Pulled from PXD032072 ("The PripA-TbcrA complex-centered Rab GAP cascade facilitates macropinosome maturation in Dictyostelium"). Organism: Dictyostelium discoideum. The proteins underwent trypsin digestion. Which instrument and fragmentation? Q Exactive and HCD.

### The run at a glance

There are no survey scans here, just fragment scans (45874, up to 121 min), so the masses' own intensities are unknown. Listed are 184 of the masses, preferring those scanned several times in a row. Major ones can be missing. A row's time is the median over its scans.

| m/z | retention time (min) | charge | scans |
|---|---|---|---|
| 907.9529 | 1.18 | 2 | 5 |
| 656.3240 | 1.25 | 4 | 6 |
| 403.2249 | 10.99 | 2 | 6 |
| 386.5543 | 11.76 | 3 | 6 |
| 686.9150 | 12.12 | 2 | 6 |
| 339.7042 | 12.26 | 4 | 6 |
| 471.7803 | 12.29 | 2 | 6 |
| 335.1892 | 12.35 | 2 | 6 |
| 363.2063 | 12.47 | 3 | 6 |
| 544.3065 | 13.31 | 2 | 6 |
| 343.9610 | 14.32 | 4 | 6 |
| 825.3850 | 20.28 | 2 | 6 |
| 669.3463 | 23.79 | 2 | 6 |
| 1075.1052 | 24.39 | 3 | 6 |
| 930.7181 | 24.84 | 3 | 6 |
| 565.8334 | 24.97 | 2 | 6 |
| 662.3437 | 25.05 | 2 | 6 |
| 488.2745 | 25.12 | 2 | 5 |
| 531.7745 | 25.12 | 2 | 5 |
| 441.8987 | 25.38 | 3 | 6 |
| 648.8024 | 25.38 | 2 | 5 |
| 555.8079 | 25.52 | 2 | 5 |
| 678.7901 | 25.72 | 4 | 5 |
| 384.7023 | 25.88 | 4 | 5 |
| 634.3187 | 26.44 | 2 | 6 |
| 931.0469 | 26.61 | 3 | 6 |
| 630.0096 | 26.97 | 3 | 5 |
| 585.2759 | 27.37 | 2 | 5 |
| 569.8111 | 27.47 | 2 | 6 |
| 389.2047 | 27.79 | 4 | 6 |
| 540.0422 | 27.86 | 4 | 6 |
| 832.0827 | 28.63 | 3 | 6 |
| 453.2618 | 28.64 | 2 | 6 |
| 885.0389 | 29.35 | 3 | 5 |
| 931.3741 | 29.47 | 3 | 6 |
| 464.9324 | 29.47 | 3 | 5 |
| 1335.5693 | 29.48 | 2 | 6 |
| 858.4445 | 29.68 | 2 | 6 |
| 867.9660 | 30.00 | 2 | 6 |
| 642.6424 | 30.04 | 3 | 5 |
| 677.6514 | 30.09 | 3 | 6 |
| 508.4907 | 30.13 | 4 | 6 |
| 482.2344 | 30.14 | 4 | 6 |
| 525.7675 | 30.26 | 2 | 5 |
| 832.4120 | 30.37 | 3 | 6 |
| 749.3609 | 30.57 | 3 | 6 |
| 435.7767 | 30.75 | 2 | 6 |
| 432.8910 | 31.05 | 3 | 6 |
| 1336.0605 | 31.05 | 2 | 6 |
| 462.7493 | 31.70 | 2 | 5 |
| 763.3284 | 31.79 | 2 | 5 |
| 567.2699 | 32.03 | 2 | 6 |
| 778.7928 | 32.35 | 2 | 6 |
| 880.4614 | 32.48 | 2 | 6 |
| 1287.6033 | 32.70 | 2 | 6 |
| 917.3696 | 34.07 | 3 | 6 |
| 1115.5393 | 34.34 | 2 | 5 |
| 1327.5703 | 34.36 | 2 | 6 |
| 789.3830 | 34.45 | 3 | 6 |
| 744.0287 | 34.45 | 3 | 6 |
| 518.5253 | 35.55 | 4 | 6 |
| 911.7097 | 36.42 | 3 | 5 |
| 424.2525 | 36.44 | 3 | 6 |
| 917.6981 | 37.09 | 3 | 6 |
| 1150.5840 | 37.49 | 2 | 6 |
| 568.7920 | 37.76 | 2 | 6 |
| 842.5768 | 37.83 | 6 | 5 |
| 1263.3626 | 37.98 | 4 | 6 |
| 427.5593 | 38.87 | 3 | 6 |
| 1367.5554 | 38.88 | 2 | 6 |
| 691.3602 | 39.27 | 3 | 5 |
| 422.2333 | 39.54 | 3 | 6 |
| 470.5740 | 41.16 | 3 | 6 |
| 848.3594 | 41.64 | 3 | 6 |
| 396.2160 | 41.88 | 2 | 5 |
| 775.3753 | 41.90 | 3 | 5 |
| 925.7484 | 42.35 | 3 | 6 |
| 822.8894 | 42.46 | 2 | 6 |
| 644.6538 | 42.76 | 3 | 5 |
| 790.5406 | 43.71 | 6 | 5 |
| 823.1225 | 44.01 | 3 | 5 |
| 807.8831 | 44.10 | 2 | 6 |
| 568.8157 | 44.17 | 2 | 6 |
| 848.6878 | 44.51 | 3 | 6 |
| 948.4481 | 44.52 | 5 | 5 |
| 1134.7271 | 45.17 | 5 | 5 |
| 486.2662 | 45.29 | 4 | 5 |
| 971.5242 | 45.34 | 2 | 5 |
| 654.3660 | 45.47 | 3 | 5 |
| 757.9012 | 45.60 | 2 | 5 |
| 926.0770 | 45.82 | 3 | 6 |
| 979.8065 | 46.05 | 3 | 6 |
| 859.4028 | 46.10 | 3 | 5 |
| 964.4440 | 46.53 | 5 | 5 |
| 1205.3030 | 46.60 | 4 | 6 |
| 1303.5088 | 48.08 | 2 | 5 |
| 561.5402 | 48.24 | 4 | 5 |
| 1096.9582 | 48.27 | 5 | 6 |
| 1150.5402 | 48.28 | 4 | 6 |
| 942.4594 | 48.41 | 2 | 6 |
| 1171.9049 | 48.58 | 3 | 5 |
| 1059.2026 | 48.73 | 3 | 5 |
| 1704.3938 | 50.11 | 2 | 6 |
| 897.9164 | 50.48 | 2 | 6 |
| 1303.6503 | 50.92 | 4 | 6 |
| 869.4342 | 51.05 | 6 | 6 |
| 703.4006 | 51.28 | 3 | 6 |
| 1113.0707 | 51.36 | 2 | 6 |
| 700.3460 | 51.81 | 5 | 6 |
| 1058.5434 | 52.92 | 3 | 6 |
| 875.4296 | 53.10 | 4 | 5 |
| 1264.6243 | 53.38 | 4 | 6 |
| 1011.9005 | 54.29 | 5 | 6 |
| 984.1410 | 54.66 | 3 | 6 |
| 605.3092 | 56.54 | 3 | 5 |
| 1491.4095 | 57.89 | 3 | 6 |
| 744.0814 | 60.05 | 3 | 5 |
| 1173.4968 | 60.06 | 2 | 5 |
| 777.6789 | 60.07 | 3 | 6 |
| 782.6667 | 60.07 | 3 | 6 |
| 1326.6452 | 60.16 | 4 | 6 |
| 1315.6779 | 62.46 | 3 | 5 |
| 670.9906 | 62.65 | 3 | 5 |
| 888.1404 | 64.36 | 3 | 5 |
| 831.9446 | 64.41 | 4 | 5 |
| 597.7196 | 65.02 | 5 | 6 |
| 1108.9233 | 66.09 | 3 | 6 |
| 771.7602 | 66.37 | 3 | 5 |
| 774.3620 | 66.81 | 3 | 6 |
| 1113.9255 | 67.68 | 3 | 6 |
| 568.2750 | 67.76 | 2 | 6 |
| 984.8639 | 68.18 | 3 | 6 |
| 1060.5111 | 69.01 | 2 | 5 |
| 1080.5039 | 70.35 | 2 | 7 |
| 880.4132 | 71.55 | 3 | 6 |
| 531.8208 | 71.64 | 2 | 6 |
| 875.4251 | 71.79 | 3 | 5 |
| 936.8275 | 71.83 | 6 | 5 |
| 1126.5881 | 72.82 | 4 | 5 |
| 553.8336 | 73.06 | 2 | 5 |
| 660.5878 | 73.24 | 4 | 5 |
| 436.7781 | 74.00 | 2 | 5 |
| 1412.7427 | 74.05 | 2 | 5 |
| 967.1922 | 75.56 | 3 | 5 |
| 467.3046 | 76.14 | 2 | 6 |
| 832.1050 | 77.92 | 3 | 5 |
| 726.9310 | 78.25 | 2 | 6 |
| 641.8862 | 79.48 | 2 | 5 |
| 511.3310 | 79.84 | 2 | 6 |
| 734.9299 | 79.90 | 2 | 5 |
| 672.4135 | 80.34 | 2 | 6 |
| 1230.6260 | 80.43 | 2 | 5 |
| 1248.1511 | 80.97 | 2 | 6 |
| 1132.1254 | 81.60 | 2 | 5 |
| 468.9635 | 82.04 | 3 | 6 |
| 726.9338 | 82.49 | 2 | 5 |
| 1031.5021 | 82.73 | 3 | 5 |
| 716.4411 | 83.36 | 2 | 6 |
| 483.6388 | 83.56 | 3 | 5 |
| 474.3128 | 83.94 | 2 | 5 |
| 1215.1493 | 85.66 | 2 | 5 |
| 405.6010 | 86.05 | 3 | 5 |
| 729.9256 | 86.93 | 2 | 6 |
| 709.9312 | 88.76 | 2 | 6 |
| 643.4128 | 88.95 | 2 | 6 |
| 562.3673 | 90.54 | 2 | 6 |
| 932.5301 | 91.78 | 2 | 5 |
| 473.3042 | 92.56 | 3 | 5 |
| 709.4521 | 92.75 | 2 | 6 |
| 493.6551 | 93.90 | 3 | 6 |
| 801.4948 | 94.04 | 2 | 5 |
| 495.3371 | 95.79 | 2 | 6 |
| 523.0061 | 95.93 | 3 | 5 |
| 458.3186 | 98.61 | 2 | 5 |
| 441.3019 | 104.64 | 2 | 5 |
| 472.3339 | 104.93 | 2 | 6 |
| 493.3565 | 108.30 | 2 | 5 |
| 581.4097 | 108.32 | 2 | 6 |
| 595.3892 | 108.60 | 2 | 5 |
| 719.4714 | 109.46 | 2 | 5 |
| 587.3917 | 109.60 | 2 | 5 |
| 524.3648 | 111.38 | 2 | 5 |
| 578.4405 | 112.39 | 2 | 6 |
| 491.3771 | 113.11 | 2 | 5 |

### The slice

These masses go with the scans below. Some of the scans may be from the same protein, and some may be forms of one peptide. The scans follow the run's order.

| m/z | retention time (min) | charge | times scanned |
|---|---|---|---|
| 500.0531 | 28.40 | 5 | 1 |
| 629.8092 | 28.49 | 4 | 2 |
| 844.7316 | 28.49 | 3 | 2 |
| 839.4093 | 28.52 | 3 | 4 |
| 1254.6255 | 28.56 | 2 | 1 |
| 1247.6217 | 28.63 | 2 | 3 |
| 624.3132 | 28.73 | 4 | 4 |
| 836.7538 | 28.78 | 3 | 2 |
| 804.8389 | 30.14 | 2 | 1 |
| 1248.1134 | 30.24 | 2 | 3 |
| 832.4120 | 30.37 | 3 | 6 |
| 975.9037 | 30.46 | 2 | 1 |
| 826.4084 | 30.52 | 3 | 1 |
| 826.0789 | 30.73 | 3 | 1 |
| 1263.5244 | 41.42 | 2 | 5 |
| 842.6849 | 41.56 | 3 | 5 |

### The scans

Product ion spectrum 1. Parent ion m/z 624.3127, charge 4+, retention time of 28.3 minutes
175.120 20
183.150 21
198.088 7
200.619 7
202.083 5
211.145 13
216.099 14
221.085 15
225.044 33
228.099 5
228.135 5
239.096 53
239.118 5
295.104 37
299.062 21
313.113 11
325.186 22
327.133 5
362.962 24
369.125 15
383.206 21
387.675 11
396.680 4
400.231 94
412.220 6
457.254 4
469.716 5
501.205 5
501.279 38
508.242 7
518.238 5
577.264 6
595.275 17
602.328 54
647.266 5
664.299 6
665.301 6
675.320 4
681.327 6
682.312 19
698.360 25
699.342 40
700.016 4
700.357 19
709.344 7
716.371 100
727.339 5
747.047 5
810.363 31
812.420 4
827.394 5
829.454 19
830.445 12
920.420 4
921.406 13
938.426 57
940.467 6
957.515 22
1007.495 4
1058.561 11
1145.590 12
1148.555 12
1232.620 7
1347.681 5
Ion assignments:
175.12	y1+ +R
400.23	y3+ +PQ
200.62	y3++
501.28	y4+ +T
602.33	y5+ +T
716.37	y6+ +N
829.45	y7+ +I
957.52	y9+ +GA
1058.56	y10+ +T
1145.59	y11+ +S
1232.62	y12+ +S
508.24	b4+
595.28	b5+ +S
682.31	b6+ +S
810.36	b7+ +Q
938.43	b8+ +Q
469.72	b8++
518.24	b9++ +P
1148.56	b10+ +L
675.32	b12++ +NS
383.21	y3-NH3+
698.36	y6-H2O+
699.34	y6-NH3+
812.42	y7-NH3+
577.26	b5-H2O+
664.30	b6-H2O+
396.68	b7-H2O++
920.42	b8-H2O+
921.41	b8-NH3+
183.15	int. PL-CO
198.09	int. SQ-H2O
202.08	int. NS
211.15	int. PL
216.10	int. SQ
228.14	int. LN
325.19	int. PLN
412.22	int. PLNS
Putative peptide: KYSESSQQPLNSSTGAINTTPQR
Probability: 0.99
Alternative assignments: none

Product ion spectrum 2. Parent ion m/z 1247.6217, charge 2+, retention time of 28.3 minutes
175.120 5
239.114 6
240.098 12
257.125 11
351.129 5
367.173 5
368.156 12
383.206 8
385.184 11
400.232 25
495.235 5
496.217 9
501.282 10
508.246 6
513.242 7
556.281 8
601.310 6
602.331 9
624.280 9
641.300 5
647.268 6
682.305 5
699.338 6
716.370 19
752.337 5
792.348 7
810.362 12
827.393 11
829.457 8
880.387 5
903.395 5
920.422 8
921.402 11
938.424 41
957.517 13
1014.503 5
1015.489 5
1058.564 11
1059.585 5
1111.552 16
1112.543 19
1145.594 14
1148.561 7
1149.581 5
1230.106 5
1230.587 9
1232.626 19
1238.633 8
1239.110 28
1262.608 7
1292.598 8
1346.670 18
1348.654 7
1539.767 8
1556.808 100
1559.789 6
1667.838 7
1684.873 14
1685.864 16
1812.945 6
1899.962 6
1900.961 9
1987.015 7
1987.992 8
Same neutral mass as scan 1, in a different charge state and at about the same time. Shared peaks include scan 1's y4+, y5+, y6+, y7+, y9+, y10+, y11+ and y12+.
Ion assignments:
175.12	y1+ +R
400.23	y3+ +PQ
501.28	y4+ +T
602.33	y5+ +T
716.37	y6+ +N
829.46	y7+ +I
957.52	y9+ +GA
1058.56	y10+ +T
1145.59	y11+ +S
1232.63	y12+ +S
1346.67	y13+ +N
1556.81	y15+ +PL
1684.87	y16+ +Q
1812.95	y17+ +Q
1899.96	y18+ +S
1987.02	y19+ +S
508.25	b4+
682.31	b6+ +SS
810.36	b7+ +Q
938.42	b8+ +Q
1148.56	b10+ +PL
1262.61	b11+ +N
383.21	y3-NH3+
699.34	y6-NH3+
1539.77	y15-NH3+
1667.84	y16-NH3+
792.35	b7-H2O+
920.42	b8-H2O+
921.40	b8-NH3+
1239.11	precursor-NH3++
257.13	int. QQ
1685.86	y16+ isotope
1900.96	y18+ isotope
Putative peptide: KYSESSQQPLNSSTGAINTTPQR
Probability: 0.99
Alternative assignments: none

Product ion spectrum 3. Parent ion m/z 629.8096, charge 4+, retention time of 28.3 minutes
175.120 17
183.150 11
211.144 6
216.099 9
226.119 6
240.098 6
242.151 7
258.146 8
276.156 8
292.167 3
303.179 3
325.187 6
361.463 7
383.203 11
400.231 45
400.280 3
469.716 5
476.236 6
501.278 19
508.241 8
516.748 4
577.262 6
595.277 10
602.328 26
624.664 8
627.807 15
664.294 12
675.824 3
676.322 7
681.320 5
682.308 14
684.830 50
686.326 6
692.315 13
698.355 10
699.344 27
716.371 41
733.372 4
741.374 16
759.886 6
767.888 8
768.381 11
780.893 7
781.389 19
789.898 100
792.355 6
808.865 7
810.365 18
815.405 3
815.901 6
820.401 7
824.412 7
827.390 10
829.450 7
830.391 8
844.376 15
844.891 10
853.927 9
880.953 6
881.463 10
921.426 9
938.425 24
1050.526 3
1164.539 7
Ion assignments: no ion series assigned
Putative peptide: none found

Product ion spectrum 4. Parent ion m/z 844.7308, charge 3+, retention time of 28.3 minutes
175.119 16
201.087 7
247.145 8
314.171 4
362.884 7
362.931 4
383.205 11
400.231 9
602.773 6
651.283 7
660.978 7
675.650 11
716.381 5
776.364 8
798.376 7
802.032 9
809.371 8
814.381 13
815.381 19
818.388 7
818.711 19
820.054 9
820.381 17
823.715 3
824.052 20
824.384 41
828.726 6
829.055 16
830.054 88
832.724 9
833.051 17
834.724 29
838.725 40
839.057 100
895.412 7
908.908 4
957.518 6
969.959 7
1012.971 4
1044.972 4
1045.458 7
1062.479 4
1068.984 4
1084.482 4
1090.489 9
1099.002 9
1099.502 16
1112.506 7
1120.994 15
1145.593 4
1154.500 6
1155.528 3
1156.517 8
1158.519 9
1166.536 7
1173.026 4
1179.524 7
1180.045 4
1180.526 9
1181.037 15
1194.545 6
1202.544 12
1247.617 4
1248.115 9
Ion assignments: no ion series assigned
Putative peptide: no peptide assigned

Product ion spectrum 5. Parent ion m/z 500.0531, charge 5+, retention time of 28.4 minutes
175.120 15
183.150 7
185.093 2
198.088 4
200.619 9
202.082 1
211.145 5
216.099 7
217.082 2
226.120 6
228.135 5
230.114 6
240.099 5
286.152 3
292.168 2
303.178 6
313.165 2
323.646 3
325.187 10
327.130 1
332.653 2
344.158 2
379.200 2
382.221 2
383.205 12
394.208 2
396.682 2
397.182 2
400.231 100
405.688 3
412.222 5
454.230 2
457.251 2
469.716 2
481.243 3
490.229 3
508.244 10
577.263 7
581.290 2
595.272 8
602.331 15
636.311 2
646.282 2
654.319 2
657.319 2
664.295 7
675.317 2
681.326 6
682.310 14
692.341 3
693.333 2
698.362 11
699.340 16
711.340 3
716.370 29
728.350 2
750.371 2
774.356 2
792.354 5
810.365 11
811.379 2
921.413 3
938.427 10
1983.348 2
Ion assignments:
175.12	y1+ +R
303.18	y2+ +Q
400.23	y3+ +P
200.62	y3++
602.33	y5+ +TT
716.37	y6+ +N
292.17	b2+ +KY
379.20	b3+ +S
508.24	b4+ +E
595.27	b5+ +S
682.31	b6+ +S
810.37	b7+ +Q
405.69	b7++
938.43	b8+ +Q
469.72	b8++
675.32	b12++
286.15	y2-NH3+
382.22	y3-H2O+
383.21	y3-NH3+
698.36	y6-H2O+
699.34	y6-NH3+
490.23	b4-H2O+
577.26	b5-H2O+
664.30	b6-H2O+
332.65	b6-H2O++
792.35	b7-H2O+
396.68	b7-H2O++
183.15	int. PL-CO
198.09	int. SQ-H2O
202.08	int. NS
211.15	int. PL
216.10	int. SQ
217.08	int. SE
226.12	int. QP
228.14	int. LN
230.11	int. TGA
325.19	int. PLN
344.16	int. SQQ
412.22	int. PLNS
397.18	b7-H2O++ isotope
Putative peptide: KYSESSQQPLNSSTGAINTTPQR as its M+2 isotope
Probability: 0.98
Alternative assignments: none

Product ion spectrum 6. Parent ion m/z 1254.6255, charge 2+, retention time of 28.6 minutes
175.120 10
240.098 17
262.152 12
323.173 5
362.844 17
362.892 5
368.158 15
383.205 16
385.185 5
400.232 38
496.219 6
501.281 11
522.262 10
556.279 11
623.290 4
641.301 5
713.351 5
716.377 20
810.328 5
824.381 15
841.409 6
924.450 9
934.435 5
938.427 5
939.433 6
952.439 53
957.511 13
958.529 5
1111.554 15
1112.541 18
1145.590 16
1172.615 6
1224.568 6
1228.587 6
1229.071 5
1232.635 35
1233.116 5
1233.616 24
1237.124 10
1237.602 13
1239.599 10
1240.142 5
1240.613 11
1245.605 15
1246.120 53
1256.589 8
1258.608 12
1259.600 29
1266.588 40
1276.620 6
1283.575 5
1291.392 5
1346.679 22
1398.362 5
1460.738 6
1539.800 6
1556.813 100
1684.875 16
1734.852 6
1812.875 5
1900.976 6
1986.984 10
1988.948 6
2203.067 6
Ion assignments:
175.12	y1+ +R
400.23	y3+ +PQ
501.28	y4+ +T
716.38	y6+ +NT
957.51	y9+ +GAI
1145.59	y11+ +ST
1232.64	y12+ +S
1346.68	y13+ +N
1556.81	y15+ +PL
1684.88	y16+ +Q
1986.98	y19+ +SSQ
2203.07	y21+ +SE
522.26	b4+
824.38	b7+ +SSQ
952.44	b8+ +Q
1276.62	b11+ +PLN
383.21	y3-NH3+
1539.80	y15-NH3+
934.44	b8-H2O+
1258.61	b11-H2O+
1259.60	b11-NH3+
924.45	a8+
1245.61	precursor-H2O++
1246.12	precursor-NH3++
Putative peptide: K(+14.02)YSESSQQPLNSSTGAINTTPQR
Probability: 0.45
Alternative assignments: KYSE(+14.02)SSQQPLNSSTGAINTTPQR (0.45)
Too few site-determining ions to place the modification firmly.

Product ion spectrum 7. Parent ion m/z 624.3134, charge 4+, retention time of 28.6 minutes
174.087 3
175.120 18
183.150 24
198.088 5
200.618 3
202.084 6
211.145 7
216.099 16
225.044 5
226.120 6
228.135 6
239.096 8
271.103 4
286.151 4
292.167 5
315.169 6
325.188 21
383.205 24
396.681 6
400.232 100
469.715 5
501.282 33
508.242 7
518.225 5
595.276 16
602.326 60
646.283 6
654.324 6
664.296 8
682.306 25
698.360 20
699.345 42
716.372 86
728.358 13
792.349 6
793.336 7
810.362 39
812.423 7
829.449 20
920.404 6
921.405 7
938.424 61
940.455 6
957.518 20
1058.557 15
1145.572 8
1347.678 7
Same precursor as scan 1 and at about the same time. Recurring here: that scan's y3+, y3++, y4+, y5+, y6+, y7+, y9+ and y10+.
Ion assignments:
175.12	y1+ +R
400.23	y3+ +PQ
200.62	y3++
501.28	y4+ +T
602.33	y5+ +T
716.37	y6+ +N
829.45	y7+ +I
957.52	y9+ +GA
1058.56	y10+ +T
292.17	b2+ +KY
508.24	b4+ +SE
595.28	b5+ +S
682.31	b6+ +S
810.36	b7+ +Q
938.42	b8+ +Q
469.72	b8++
286.15	y2-NH3+
383.21	y3-NH3+
698.36	y6-H2O+
699.35	y6-NH3+
812.42	y7-NH3+
664.30	b6-H2O+
792.35	b7-H2O+
793.34	b7-NH3+
396.68	b7-H2O++
920.40	b8-H2O+
921.41	b8-NH3+
174.09	int. NS-CO
183.15	int. PL-CO
198.09	int. SQ-H2O
202.08	int. NS
211.15	int. PL
216.10	int. SQ
226.12	int. QP
228.14	int. LN
315.17	int. LNS
325.19	int. PLN
Putative peptide: KYSESSQQPLNSSTGAINTTPQR
Probability: 0.99
Alternative assignments: none

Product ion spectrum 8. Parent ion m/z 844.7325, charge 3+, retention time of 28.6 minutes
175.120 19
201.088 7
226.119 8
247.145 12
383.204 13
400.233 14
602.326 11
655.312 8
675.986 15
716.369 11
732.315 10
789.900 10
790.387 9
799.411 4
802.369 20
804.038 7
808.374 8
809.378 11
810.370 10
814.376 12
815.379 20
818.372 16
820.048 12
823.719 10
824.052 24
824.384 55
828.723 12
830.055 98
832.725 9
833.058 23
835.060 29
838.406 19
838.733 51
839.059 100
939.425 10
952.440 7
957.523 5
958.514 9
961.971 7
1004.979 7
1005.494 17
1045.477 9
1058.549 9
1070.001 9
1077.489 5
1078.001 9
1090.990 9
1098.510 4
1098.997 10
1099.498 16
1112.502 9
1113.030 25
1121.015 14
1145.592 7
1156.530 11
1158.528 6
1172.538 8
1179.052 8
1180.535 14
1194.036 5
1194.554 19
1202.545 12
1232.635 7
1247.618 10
Against scan 2, this peptide measures about 37.95 Da heavier. Shared peaks include scan 2's y1+, y3+, y5+, y6+, y9+, y10+, y11+ and y12+.
Ion assignments:
175.12	y1+ +R
400.23	y3+ +PQ
602.33	y5+ +TT
716.37	y6+ +N
957.52	y9+ +GAI
1058.55	y10+ +T
1145.59	y11+ +S
1232.64	y12+ +S
1077.49	y20++
1121.02	y21++ +S
1202.55	y22++ +Y
383.20	y3-NH3+
1112.50	y21-NH3++
1194.04	y22-NH3++
838.73	precursor-H2O+++
839.06	precursor-NH3+++
Putative peptide: KYSESSQQPLNSSTGAINTTPQR and a calcium ion in place of two protons (+37.947 Da), position not fixed by the fragments
Probability: 0.90
Alternative assignments: none

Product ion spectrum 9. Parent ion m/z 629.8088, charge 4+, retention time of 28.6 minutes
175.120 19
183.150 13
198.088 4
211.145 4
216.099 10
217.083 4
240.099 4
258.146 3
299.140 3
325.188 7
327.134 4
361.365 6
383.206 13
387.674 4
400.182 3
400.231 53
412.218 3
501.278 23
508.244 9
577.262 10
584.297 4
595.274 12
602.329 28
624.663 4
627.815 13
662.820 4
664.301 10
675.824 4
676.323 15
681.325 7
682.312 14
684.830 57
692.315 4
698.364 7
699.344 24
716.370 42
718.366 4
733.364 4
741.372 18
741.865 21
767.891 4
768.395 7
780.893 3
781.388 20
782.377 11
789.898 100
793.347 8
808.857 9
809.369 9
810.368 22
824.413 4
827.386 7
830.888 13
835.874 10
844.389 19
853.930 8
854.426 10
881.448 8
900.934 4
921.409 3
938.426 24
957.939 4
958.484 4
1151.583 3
Ion assignments: no ion series assigned
Putative peptide: not identified

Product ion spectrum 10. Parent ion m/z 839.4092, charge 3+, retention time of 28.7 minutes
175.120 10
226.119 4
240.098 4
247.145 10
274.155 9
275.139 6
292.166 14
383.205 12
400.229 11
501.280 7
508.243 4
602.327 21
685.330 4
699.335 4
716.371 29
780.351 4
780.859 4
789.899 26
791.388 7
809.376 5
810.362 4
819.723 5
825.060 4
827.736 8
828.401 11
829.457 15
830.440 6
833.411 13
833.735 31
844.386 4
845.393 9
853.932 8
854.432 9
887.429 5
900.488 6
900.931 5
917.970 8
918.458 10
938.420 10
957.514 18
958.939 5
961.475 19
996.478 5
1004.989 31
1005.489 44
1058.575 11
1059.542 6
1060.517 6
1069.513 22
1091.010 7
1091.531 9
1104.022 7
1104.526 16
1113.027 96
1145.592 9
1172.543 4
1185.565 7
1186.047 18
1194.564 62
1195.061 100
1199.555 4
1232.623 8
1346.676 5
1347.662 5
Ion assignments: no ion series assigned
Putative peptide: unidentified

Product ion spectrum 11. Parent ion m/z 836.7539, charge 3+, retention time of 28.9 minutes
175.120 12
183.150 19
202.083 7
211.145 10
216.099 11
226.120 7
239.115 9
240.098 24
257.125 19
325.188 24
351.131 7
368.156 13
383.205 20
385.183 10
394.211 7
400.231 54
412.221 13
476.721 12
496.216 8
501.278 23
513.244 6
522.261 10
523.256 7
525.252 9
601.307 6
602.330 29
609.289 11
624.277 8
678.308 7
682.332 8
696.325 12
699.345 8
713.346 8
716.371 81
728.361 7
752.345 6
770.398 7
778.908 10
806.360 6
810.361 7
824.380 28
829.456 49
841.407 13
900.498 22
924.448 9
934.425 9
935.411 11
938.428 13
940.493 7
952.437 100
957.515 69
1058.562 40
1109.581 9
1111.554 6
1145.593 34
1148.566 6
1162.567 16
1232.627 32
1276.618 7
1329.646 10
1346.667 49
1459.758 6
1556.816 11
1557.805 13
Against scan 2, this peptide measures about 14.01 Da heavier. Recurring here: scan 2's y6+, y7+, y9+, y10+, y11+, y12+, y13+ and y15+. Moved by the same mass: scan 2's b4+ to 522.26, b6+ to 696.33, b7+ to 824.38, b8+ to 952.44, b10+ to 1162.57.
Ion assignments:
175.12	y1+ +R
400.23	y3+ +PQ
501.28	y4+ +T
602.33	y5+ +T
716.37	y6+ +N
829.46	y7+ +I
900.50	y8+ +A
957.52	y9+ +G
1058.56	y10+ +T
1145.59	y11+ +S
1232.63	y12+ +S
1346.67	y13+ +N
1459.76	y14+ +L
1556.82	y15+ +P
778.91	y15++
522.26	b4+
609.29	b5+ +S
696.33	b6+ +S
824.38	b7+ +Q
952.44	b8+ +Q
476.72	b8++
525.25	b9++ +P
1162.57	b10+ +L
1276.62	b11+ +N
682.33	b12++ +S
383.21	y3-NH3+
699.35	y6-NH3+
940.49	y9-NH3+
1329.65	y13-NH3+
770.40	y15-NH3++
678.31	b6-H2O+
806.36	b7-H2O+
934.43	b8-H2O+
935.41	b8-NH3+
924.45	a8+
183.15	int. PL-CO
202.08	int. NS
211.15	int. PL
216.10	int. SQ
226.12	int. QP
257.13	int. QQ
325.19	int. PLN
412.22	int. PLNS
Putative peptide: KYSE(+14.02)SSQQPLNSSTGAINTTPQR
Probability: 0.75
Alternative assignments: K(+14.02)YSESSQQPLNSSTGAINTTPQR (0.15)
Too few site-determining ions to place the modification firmly.

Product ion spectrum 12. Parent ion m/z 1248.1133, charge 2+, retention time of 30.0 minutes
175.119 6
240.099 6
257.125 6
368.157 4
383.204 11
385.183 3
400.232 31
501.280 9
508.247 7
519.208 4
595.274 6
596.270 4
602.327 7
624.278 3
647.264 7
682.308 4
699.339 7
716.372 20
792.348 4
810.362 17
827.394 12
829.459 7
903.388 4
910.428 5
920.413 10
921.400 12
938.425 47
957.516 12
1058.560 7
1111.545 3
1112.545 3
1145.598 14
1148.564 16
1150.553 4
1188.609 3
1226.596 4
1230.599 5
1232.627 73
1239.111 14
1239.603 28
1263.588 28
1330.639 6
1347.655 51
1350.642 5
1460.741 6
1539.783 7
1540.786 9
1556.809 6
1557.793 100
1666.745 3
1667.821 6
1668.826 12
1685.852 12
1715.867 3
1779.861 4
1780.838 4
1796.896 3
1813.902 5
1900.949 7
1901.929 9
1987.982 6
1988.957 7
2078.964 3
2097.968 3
Relative to scan 2, the neutral mass is about 0.98 Da heavier. Recurring here: that scan's y4+, y5+, y6+, y7+, y9+, y10+, y11+ and y12+. Moved by the same mass: that scan's b11+ to 1263.59, y13+ to 1347.66, y15+ to 1557.79, y16+ to 1685.85, y17+ to 1813.90.
Ion assignments:
175.12	y1+ +R
400.23	y3+ +PQ
501.28	y4+ +T
602.33	y5+ +T
716.37	y6+ +N
829.46	y7+ +I
957.52	y9+ +GA
1058.56	y10+ +T
1145.60	y11+ +S
1232.63	y12+ +S
1347.66	y13+ +N(+0.98)
1460.74	y14+ +L
1557.79	y15+ +P
1685.85	y16+ +Q
1813.90	y17+ +Q
1900.95	y18+ +S
1987.98	y19+ +S
508.25	b4+
595.27	b5+ +S
682.31	b6+ +S
810.36	b7+ +Q
938.43	b8+ +Q
1148.56	b10+ +PL
1263.59	b11+ +N(+0.98)
1779.86	b17+
383.20	y3-NH3+
699.34	y6-NH3+
1330.64	y13-NH3+
1539.78	y15-H2O+
1668.83	y16-NH3+
1796.90	y17-NH3+
792.35	b7-H2O+
920.41	b8-H2O+
921.40	b8-NH3+
2078.96	b20-NH3+
910.43	a8+
1239.11	precursor-H2O++
1239.60	precursor-NH3++
257.13	int. QQ
1540.79	y15-H2O+ isotope
Putative peptide: KYSESSQQPLN(+0.98)SSTGAINTTPQR
Probability: 0.99
Alternative assignments: none

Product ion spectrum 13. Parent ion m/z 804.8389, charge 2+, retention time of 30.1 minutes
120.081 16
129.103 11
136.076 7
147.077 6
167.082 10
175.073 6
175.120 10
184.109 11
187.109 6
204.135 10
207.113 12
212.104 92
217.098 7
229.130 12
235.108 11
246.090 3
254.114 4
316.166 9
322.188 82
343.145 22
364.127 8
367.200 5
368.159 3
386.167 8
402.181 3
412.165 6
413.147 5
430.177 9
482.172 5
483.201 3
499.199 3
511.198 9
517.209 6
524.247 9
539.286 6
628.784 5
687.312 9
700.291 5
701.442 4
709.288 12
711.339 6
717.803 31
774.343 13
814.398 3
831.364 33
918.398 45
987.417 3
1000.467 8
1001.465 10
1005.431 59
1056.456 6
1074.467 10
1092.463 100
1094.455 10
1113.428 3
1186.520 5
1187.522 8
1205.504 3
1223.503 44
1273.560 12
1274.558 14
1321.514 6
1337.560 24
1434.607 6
Ion assignments:
175.12	y1+ +R
322.19	y2+ +F
524.25	y4+ +SD
687.31	y5+ +Y
774.34	y6+ +S
831.36	y7+ +G
918.40	y8+ +S
1005.43	y9+ +S
1092.46	y10+ +S
1223.50	y11+ +M
1434.61	y13+ +PN
717.80	y13++
175.07	b2+ +SS
386.17	b4+ +PN
517.21	b5+ +M
987.42	y9-H2O+
1205.50	y11-H2O+
709.29	y13-NH3++
254.11	b3-H2O+
368.16	b4-H2O+
499.20	b5-H2O+
147.08	a2+
184.11	int. PN-CO
212.10	int. PN
246.09	int. NM
343.15	int. PNM
430.18	int. SPNM
120.08	imm(F)
136.08	imm(Y)
Putative peptide: SSPNMSSSGSYSDFR
Probability: 0.99
Alternative assignments: none

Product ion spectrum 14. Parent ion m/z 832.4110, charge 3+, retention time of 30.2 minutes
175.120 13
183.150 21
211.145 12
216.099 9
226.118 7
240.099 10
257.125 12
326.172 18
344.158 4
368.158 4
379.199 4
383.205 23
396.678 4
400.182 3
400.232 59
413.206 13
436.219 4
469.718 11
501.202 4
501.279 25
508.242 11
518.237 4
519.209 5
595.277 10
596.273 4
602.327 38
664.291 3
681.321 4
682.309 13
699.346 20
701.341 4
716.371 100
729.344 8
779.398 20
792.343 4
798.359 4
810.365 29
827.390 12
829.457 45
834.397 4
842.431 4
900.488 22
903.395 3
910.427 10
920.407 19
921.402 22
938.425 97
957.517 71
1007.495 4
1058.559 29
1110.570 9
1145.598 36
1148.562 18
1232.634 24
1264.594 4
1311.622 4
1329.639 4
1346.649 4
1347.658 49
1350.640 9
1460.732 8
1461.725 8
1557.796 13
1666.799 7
Same neutral mass as scan 12, in a different charge state and at about the same time. Shared peaks include scan 12's y7+, y9+, y10+, y11+, y12+, y13+, y14+ and y15+.
Ion assignments:
175.12	y1+ +R
400.23	y3+ +PQ
501.28	y4+ +T
602.33	y5+ +T
716.37	y6+ +N
829.46	y7+ +I
900.49	y8+ +A
957.52	y9+ +G
1058.56	y10+ +T
1145.60	y11+ +S
1232.63	y12+ +S
1347.66	y13+ +N(+0.98)
1460.73	y14+ +L
1557.80	y15+ +P
779.40	y15++
379.20	b3+ +KYS
508.24	b4+ +E
595.28	b5+ +S
682.31	b6+ +S
810.37	b7+ +Q
938.43	b8+ +Q
469.72	b8++
518.24	b9++ +P
1148.56	b10+ +L
1350.64	b12+ +N(+0.98)S
798.36	b15++ +STG
383.21	y3-NH3+
699.35	y6-NH3+
1329.64	y13-H2O+
664.29	b6-H2O+
396.68	b7-H2O++
920.41	b8-H2O+
921.40	b8-NH3+
910.43	a8+
183.15	int. PL-CO
211.15	int. PL
216.10	int. SQ
226.12	int. QP
257.13	int. QQ
326.17	int. PLN(+0.98)
344.16	int. SQQ
413.21	int. PLN(+0.98)S
1461.73	y14+ isotope
Putative peptide: KYSESSQQPLN(+0.98)SSTGAINTTPQR
Probability: 0.99
Alternative assignments: none

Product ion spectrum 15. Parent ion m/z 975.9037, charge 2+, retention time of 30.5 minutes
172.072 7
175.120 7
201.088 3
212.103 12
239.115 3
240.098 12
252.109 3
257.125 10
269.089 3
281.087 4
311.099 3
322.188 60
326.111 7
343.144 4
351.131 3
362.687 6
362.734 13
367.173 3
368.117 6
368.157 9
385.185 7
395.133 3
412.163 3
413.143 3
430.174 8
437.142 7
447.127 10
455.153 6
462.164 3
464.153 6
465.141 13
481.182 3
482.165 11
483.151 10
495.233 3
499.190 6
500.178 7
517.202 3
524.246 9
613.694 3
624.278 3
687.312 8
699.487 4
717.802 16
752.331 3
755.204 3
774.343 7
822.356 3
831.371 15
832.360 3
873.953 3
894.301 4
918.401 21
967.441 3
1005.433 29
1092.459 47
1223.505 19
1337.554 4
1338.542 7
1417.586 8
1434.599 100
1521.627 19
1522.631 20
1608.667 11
Against scan 13, the neutral mass is about 342.13 Da heavier. Recurring here: that scan's y6+, y7+, y8+, y9+, y10+, y11+, y13+ and y13++. Moved by the same mass: scan 13's b2+ to 517.20 (b6+ here).
Ion assignments:
175.12	y1+ +R
322.19	y2+ +F
524.25	y4+ +SD
687.31	y5+ +Y
774.34	y6+ +S
831.37	y7+ +G
918.40	y8+ +S
1005.43	y9+ +S
1092.46	y10+ +S
1223.51	y11+ +M
1337.55	y12+ +N
1434.60	y13+ +P
717.80	y13++
1521.63	y14+ +S
1608.67	y15+ +S
172.07	b2+ +GN
430.17	b5+ +GNS
517.20	b6+ +S
1417.59	y13-NH3+
326.11	b4-NH3+
412.16	b5-H2O+
413.14	b5-NH3+
499.19	b6-H2O+
500.18	b6-NH3+
212.10	int. PN
343.14	int. PNM
1522.63	y14+ isotope
Putative peptide: GNGNSSPNMSSSGSYSDFR
Probability: 0.99
Alternative assignments: none

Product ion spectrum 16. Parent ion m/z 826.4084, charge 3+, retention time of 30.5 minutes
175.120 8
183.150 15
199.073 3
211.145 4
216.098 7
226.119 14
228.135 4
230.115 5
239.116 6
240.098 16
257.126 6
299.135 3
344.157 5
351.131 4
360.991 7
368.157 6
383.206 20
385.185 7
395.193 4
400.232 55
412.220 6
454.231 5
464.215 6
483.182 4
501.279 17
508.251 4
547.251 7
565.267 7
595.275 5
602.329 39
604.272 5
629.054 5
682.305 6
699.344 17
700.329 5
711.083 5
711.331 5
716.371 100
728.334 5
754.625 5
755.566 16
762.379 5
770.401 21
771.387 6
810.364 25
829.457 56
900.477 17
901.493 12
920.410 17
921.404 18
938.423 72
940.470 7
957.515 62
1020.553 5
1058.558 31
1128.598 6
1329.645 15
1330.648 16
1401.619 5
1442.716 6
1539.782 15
Compared with scan 1, the neutral mass is about 17.02 Da lighter. Recurring here: that scan's y1+, y3+, y4+, y5+, y6+, y7+, y9+ and y10+.
Ion assignments:
175.12	y1+ +R
400.23	y3+ +PQ
501.28	y4+ +T
602.33	y5+ +T
716.37	y6+ +N
829.46	y7+ +I
957.52	y9+ +GA
1058.56	y10+ +T
1329.65	y13+ +N(-17.03)SS
1442.72	y14+ +L
1539.78	y15+ +P
770.40	y15++
595.28	b5+
682.31	b6+ +S
810.36	b7+ +Q
938.42	b8+ +Q
383.21	y3-NH3+
699.34	y6-NH3+
920.41	b8-H2O+
921.40	b8-NH3+
183.15	int. PL-CO
211.15	int. PL
216.10	int. SQ
226.12	int. QP
228.14	int. IN
230.12	int. TGA
257.13	int. QQ
344.16	int. SQQ
395.19	int. PLN(-17.03)S
1330.65	y13+ isotope
Putative peptide: KYSESSQQPLN(-17.03)SSTGAINTTPQR
Probability: 0.70
Alternative assignments: none

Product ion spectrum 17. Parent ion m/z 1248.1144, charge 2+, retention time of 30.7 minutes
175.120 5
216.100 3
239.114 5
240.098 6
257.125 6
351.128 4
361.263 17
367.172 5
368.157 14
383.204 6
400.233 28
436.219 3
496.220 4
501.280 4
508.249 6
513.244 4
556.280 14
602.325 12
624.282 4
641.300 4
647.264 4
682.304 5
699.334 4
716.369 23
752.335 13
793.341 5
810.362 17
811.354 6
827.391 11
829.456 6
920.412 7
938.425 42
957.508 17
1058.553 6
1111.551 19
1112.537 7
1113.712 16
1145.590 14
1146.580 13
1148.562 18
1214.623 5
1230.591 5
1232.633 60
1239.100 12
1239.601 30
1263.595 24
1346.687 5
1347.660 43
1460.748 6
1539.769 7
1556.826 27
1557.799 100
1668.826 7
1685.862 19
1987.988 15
The same precursor as scan 12. The peaks in common include scan 12's y10+, y11+, y12+, y13+, y14+, y15+, y16+ and y19+.
Ion assignments:
175.12	y1+ +R
400.23	y3+ +PQ
501.28	y4+ +T
602.33	y5+ +T
716.37	y6+ +N
829.46	y7+ +I
957.51	y9+ +GA
1058.55	y10+ +T
1145.59	y11+ +S
1232.63	y12+ +S
1347.66	y13+ +N(+0.98)
1460.75	y14+ +L
1557.80	y15+ +P
1685.86	y16+ +Q
1987.99	y19+ +SSQ
508.25	b4+
682.30	b6+ +SS
810.36	b7+ +Q
938.43	b8+ +Q
1148.56	b10+ +PL
1263.60	b11+ +N(+0.98)
383.20	y3-NH3+
699.33	y6-NH3+
1214.62	y12-H2O+
1539.77	y15-H2O+
1668.83	y16-NH3+
793.34	b7-NH3+
920.41	b8-H2O+
1239.10	precursor-H2O++
1239.60	precursor-NH3++
216.10	int. SQ
257.13	int. QQ
Putative peptide: KYSESSQQPLN(+0.98)SSTGAINTTPQR
Probability: 0.99
Alternative assignments: none

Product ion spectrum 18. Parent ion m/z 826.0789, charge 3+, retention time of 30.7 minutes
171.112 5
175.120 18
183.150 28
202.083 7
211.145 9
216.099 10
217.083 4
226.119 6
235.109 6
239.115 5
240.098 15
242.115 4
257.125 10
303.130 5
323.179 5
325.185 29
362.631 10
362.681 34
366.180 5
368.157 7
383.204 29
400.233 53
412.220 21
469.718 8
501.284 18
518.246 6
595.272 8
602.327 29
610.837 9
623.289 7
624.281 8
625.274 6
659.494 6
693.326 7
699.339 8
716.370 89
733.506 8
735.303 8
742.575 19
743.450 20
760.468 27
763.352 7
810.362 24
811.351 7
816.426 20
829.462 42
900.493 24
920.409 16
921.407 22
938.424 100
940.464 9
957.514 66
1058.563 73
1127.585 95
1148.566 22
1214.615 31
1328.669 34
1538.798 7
Compared with scan 1, this peptide measures about 18.01 Da lighter. Recurring here: that scan's y1+, y3+, y4+, y5+, y6+, y7+, y9+ and y10+. Moved by the same mass: that scan's y11+ to 1127.59, y12+ to 1214.62.
Ion assignments:
175.12	y1+ +R
400.23	y3+ +PQ
501.28	y4+ +T
602.33	y5+ +T
716.37	y6+ +N
829.46	y7+ +I
900.49	y8+ +A
957.51	y9+ +G
1058.56	y10+ +T
1127.59	y11+ +S(-18.01)
1214.62	y12+ +S
1328.67	y13+ +N
1538.80	y15+ +PL
595.27	b5+
810.36	b7+ +SQ
938.42	b8+ +Q
469.72	b8++
518.25	b9++ +P
1148.57	b10+ +L
383.20	y3-NH3+
699.34	y6-NH3+
920.41	b8-H2O+
921.41	b8-NH3+
623.29	b11-NH3++
183.15	int. PL-CO
202.08	int. NS
211.15	int. PL
216.10	int. SQ
217.08	int. SE
226.12	int. QP
257.13	int. QQ
303.13	int. SSQ
325.19	int. PLN
412.22	int. PLNS
Putative peptide: KYSESSQQPLNSS(-18.01)TGAINTTPQR
Probability: 0.85
Alternative assignments: none

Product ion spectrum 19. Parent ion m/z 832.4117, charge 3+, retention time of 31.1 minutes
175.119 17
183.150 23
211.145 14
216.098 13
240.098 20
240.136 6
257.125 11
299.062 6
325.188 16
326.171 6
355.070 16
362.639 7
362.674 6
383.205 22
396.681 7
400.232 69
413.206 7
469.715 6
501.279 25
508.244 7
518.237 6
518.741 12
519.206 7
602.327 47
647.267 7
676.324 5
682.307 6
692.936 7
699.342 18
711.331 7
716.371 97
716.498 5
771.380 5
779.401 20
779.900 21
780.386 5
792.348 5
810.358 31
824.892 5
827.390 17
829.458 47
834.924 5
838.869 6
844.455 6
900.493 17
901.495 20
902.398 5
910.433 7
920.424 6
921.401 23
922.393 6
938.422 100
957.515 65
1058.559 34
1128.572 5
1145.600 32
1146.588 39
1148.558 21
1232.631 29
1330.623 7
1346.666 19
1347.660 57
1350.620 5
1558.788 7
The same neutral mass as scan 17, at another charge and at about the same time. The peaks in common include scan 17's y5+, y6+, y7+, y9+, y10+, y11+, y12+ and y13+.
Ion assignments:
175.12	y1+ +R
400.23	y3+ +PQ
501.28	y4+ +T
602.33	y5+ +T
716.37	y6+ +N
829.46	y7+ +I
900.49	y8+ +A
957.52	y9+ +G
1058.56	y10+ +T
1145.60	y11+ +S
1232.63	y12+ +S
1347.66	y13+ +N(+0.98)
779.40	y15++ +PL
508.24	b4+
682.31	b6+ +SS
810.36	b7+ +Q
938.42	b8+ +Q
469.72	b8++
518.24	b9++ +P
1148.56	b10+ +L
1350.62	b12+ +N(+0.98)S
383.21	y3-NH3+
699.34	y6-NH3+
1128.57	y11-NH3+
1330.62	y13-NH3+
834.92	y16-NH3++
792.35	b7-H2O+
396.68	b7-H2O++
920.42	b8-H2O+
921.40	b8-NH3+
910.43	a8+
183.15	int. PL-CO
211.15	int. PL
216.10	int. SQ
257.13	int. QQ
326.17	int. PLN(+0.98)
413.21	int. PLN(+0.98)S
779.90	y15++ isotope
Putative peptide: KYSESSQQPLN(+0.98)SSTGAINTTPQR
Probability: 0.98
Alternative assignments: none

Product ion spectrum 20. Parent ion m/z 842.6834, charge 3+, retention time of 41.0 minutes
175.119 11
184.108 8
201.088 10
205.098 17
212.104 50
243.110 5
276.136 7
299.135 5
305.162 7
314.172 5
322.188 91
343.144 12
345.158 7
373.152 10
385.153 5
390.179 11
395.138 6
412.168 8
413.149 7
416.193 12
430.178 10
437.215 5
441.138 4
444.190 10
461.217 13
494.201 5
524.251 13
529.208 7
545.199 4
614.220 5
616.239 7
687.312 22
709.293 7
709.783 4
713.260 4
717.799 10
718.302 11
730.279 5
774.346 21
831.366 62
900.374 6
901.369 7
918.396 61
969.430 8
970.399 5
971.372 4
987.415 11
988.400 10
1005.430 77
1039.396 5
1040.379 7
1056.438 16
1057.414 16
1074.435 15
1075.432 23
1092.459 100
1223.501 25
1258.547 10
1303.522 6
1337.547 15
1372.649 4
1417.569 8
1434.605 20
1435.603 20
Relative to scan 15, the neutral mass is about 575.24 Da heavier. Shared peaks include scan 15's y7+, y8+, y9+, y10+, y11+, y12+, y13+ and y13++.
Ion assignments:
175.12	y1+ +R
322.19	y2+ +F
437.22	y3+ +D
524.25	y4+ +S
687.31	y5+ +Y
774.35	y6+ +S
831.37	y7+ +G
918.40	y8+ +S
1005.43	y9+ +S
1092.46	y10+ +S
1223.50	y11+ +M
1337.55	y12+ +N
1434.61	y13+ +P
717.80	y13++
205.10	b2+ +FG
276.14	b3+ +A
390.18	b4+ +N
461.22	b5+ +A
1303.52	b14+
305.16	y2-NH3+
901.37	y8-NH3+
987.42	y9-H2O+
988.40	y9-NH3+
1075.43	y10-NH3+
709.29	y13-NH3++
373.15	b4-NH3+
444.19	b5-NH3+
616.24	b7-NH3+
730.28	b8-NH3+
900.37	b10-H2O+
1074.44	b12-H2O+
184.11	int. PN-CO
212.10	int. PN
243.11	int. GAN
299.14	int. SPN
343.14	int. PNM
430.18	int. SPNM
718.30	y13++ isotope
1435.60	y13+ isotope
Putative peptide: FGANAN(+0.98)GNGNSSPNMSSSGSYSDFR
Probability: 0.65
Alternative assignments: FGANANGN(+0.98)GNSSPNMSSSGSYSDFR (0.25)
Too few site-determining ions to place the modification firmly.

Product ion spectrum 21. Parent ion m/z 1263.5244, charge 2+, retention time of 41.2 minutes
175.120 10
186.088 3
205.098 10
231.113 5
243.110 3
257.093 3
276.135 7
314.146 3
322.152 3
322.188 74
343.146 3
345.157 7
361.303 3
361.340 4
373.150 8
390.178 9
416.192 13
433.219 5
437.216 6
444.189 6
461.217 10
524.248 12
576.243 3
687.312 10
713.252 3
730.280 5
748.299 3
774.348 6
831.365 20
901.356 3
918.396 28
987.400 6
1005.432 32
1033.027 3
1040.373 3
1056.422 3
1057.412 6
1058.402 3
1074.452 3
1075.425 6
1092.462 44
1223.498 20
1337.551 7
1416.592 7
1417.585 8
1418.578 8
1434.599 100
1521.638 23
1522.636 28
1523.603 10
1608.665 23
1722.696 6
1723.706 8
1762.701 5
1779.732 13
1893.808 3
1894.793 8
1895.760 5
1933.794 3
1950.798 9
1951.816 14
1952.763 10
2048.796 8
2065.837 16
Relative to scan 15, the neutral mass is about 575.24 Da heavier. The peaks in common include scan 15's y7+, y8+, y9+, y10+, y11+, y12+, y13+ and y14+.
Ion assignments:
175.12	y1+ +R
322.19	y2+ +F
437.22	y3+ +D
524.25	y4+ +S
687.31	y5+ +Y
774.35	y6+ +S
831.37	y7+ +G
918.40	y8+ +S
1005.43	y9+ +S
1092.46	y10+ +S
1223.50	y11+ +M
1337.55	y12+ +N
1434.60	y13+ +P
1521.64	y14+ +S
1722.70	y16+ +NS
1779.73	y17+ +G
1950.80	y19+ +GN
2065.84	y20+ +N(+0.98)
205.10	b2+ +FG
276.14	b3+ +A
390.18	b4+ +N
461.22	b5+ +A
576.24	b6+ +N(+0.98)
1074.45	y10-H2O+
1416.59	y13-H2O+
1417.59	y13-NH3+
1762.70	y17-NH3+
2048.80	y20-NH3+
373.15	b4-NH3+
444.19	b5-NH3+
730.28	b8-NH3+
901.36	b10-NH3+
987.40	b11-H2O+
433.22	a5+
186.09	int. AN
243.11	int. GAN
314.15	int. GANA
343.15	int. PNM
1418.58	y13-NH3+ isotope
1522.64	y14+ isotope
1723.71	y16+ isotope
1951.82	y19+ isotope
Putative peptide: FGANAN(+0.98)GNGNSSPNMSSSGSYSDFR
Probability: 0.99
Alternative assignments: none

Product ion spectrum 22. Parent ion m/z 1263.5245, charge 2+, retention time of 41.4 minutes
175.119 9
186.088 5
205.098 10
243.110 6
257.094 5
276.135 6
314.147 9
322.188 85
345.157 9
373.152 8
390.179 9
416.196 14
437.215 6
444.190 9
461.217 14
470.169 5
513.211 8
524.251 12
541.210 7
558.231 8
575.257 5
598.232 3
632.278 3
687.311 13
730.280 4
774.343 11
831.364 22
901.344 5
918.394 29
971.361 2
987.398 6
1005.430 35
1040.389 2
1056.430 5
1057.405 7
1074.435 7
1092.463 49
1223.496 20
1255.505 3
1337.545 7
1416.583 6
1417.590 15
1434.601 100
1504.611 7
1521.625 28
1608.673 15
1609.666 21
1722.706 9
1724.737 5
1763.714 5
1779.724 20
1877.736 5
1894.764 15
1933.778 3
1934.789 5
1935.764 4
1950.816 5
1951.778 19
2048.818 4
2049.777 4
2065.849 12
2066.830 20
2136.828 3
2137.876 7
Same precursor as scan 21 and at about the same time. A modification may sit on another residue here, which would move the fragments between the two sites. Shared peaks include that scan's y8+, y9+, y10+, y11+, y12+, y13+, y16+ and y17+.
Ion assignments:
175.12	y1+ +R
322.19	y2+ +F
437.22	y3+ +D
524.25	y4+ +S
687.31	y5+ +Y
774.34	y6+ +S
831.36	y7+ +G
918.39	y8+ +S
1005.43	y9+ +S
1092.46	y10+ +S
1223.50	y11+ +M
1337.55	y12+ +N
1434.60	y13+ +P
1608.67	y15+ +SS
1722.71	y16+ +N
1779.72	y17+ +G
1894.76	y18+ +N(+0.98)
1951.78	y19+ +G
205.10	b2+ +FG
276.14	b3+ +A
390.18	b4+ +N
461.22	b5+ +A
575.26	b6+ +N
632.28	b7+ +G
1504.61	y14-NH3+
1877.74	y18-NH3+
1933.78	y19-H2O+
373.15	b4-NH3+
444.19	b5-NH3+
558.23	b6-NH3+
730.28	b8-NH3+
901.34	b10-NH3+
987.40	b11-H2O+
1074.44	b12-H2O+
186.09	int. AN
243.11	int. GAN
314.15	int. GANA
1609.67	y15+ isotope
1934.79	y19-H2O+ isotope
Putative peptide: FGANANGN(+0.98)GNSSPNMSSSGSYSDFR
Probability: 0.99
Alternative assignments: none

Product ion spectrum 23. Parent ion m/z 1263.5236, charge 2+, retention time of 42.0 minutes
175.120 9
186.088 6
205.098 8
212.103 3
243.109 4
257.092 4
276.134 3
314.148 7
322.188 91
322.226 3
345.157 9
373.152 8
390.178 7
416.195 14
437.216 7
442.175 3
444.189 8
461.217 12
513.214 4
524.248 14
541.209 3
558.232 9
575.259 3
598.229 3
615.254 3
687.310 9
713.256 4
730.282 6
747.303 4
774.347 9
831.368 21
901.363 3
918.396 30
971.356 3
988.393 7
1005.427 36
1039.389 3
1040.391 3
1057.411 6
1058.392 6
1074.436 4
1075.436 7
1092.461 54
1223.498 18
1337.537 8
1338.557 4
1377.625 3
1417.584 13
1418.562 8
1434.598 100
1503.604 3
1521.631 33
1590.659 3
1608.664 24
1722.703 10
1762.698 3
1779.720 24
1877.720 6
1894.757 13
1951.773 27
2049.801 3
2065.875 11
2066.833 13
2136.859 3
The same precursor as scan 21. A modification may sit on another residue here, which would move the fragments between the two sites. Shared peaks include scan 21's y7+, y8+, y9+, y10+, y11+, y12+, y16+ and y17+.
Ion assignments:
175.12	y1+ +R
322.19	y2+ +F
437.22	y3+ +D
524.25	y4+ +S
687.31	y5+ +Y
774.35	y6+ +S
831.37	y7+ +G
918.40	y8+ +S
1005.43	y9+ +S
1092.46	y10+ +S
1223.50	y11+ +M
1337.54	y12+ +N
1722.70	y16+
1779.72	y17+ +G
1894.76	y18+ +N(+0.98)
1951.77	y19+ +G
2136.86	y21+ +AN
205.10	b2+ +FG
276.13	b3+ +A
390.18	b4+ +N
461.22	b5+ +A
575.26	b6+ +N
747.30	b8+ +GN(+0.98)
1434.60	b15+
1521.63	b16+ +S
1608.66	b17+ +S
901.36	y8-NH3+
1075.44	y10-NH3+
1417.58	y13-NH3+
1590.66	y15-H2O+
1762.70	y17-NH3+
1877.72	y18-NH3+
373.15	b4-NH3+
444.19	b5-NH3+
558.23	b6-NH3+
615.25	b7-NH3+
730.28	b8-NH3+
988.39	b11-NH3+
1074.44	b12-H2O+
1503.60	b16-H2O+
186.09	int. AN
212.10	int. PN
243.11	int. GAN
314.15	int. GANA
Putative peptide: FGANANGN(+0.98)GNSSPNMSSSGSYSDFR
Probability: 0.99
Alternative assignments: none

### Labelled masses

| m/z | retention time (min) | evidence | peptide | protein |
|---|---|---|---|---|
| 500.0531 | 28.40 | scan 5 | KYSESSQQPLNSSTGAINTTPQR as its M+2 isotope | DDB_G0275795 |
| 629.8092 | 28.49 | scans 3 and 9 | unassigned | - |
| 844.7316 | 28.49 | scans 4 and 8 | KYSESSQQPLNSSTGAINTTPQR with a calcium ion in place of two protons (+37.947 Da) (unlocalised) | DDB_G0275795 |
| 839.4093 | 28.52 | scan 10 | unassigned | - |
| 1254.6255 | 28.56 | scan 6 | K(+14.02)YSESSQQPLNSSTGAINTTPQR (site uncertain) | DDB_G0275795 |
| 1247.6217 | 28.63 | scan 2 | KYSESSQQPLNSSTGAINTTPQR | DDB_G0275795 |
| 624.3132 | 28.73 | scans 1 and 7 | KYSESSQQPLNSSTGAINTTPQR | DDB_G0275795 |
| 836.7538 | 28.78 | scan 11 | KYSE(+14.02)SSQQPLNSSTGAINTTPQR (site uncertain) | DDB_G0275795 |
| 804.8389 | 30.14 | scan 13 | SSPNMSSSGSYSDFR | DDB_G0275795 |
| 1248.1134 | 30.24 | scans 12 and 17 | KYSESSQQPLN(+0.98)SSTGAINTTPQR | DDB_G0275795 |
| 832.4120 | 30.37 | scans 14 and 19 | KYSESSQQPLN(+0.98)SSTGAINTTPQR | DDB_G0275795 |
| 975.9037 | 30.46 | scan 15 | GNGNSSPNMSSSGSYSDFR | DDB_G0275795 |
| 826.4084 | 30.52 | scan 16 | KYSESSQQPLN(-17.03)SSTGAINTTPQR (uncertain) | DDB_G0275795, if the peptide is right |
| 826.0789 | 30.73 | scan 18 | KYSESSQQPLNSS(-18.01)TGAINTTPQR | DDB_G0275795 |
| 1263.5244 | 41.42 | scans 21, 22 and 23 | FGANANGN(+0.98)GNSSPNMSSSGSYSDFR | DDB_G0275795 |
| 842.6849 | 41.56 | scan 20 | FGANAN(+0.98)GNGNSSPNMSSSGSYSDFR (site uncertain) | DDB_G0275795 |

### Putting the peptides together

- Scans 1, 2, 5, 6, 7, 8, 11, 12, 13, 14, 15, 17, 18, 19, 20, 21, 22 and 23: 4 peptides of PH domain-containing protein DDB_G0275795 (DDB_G0275795, Q1ZXL0). These scans cover residues 227-274 of its 808 residues. Scan 16 may belong here too.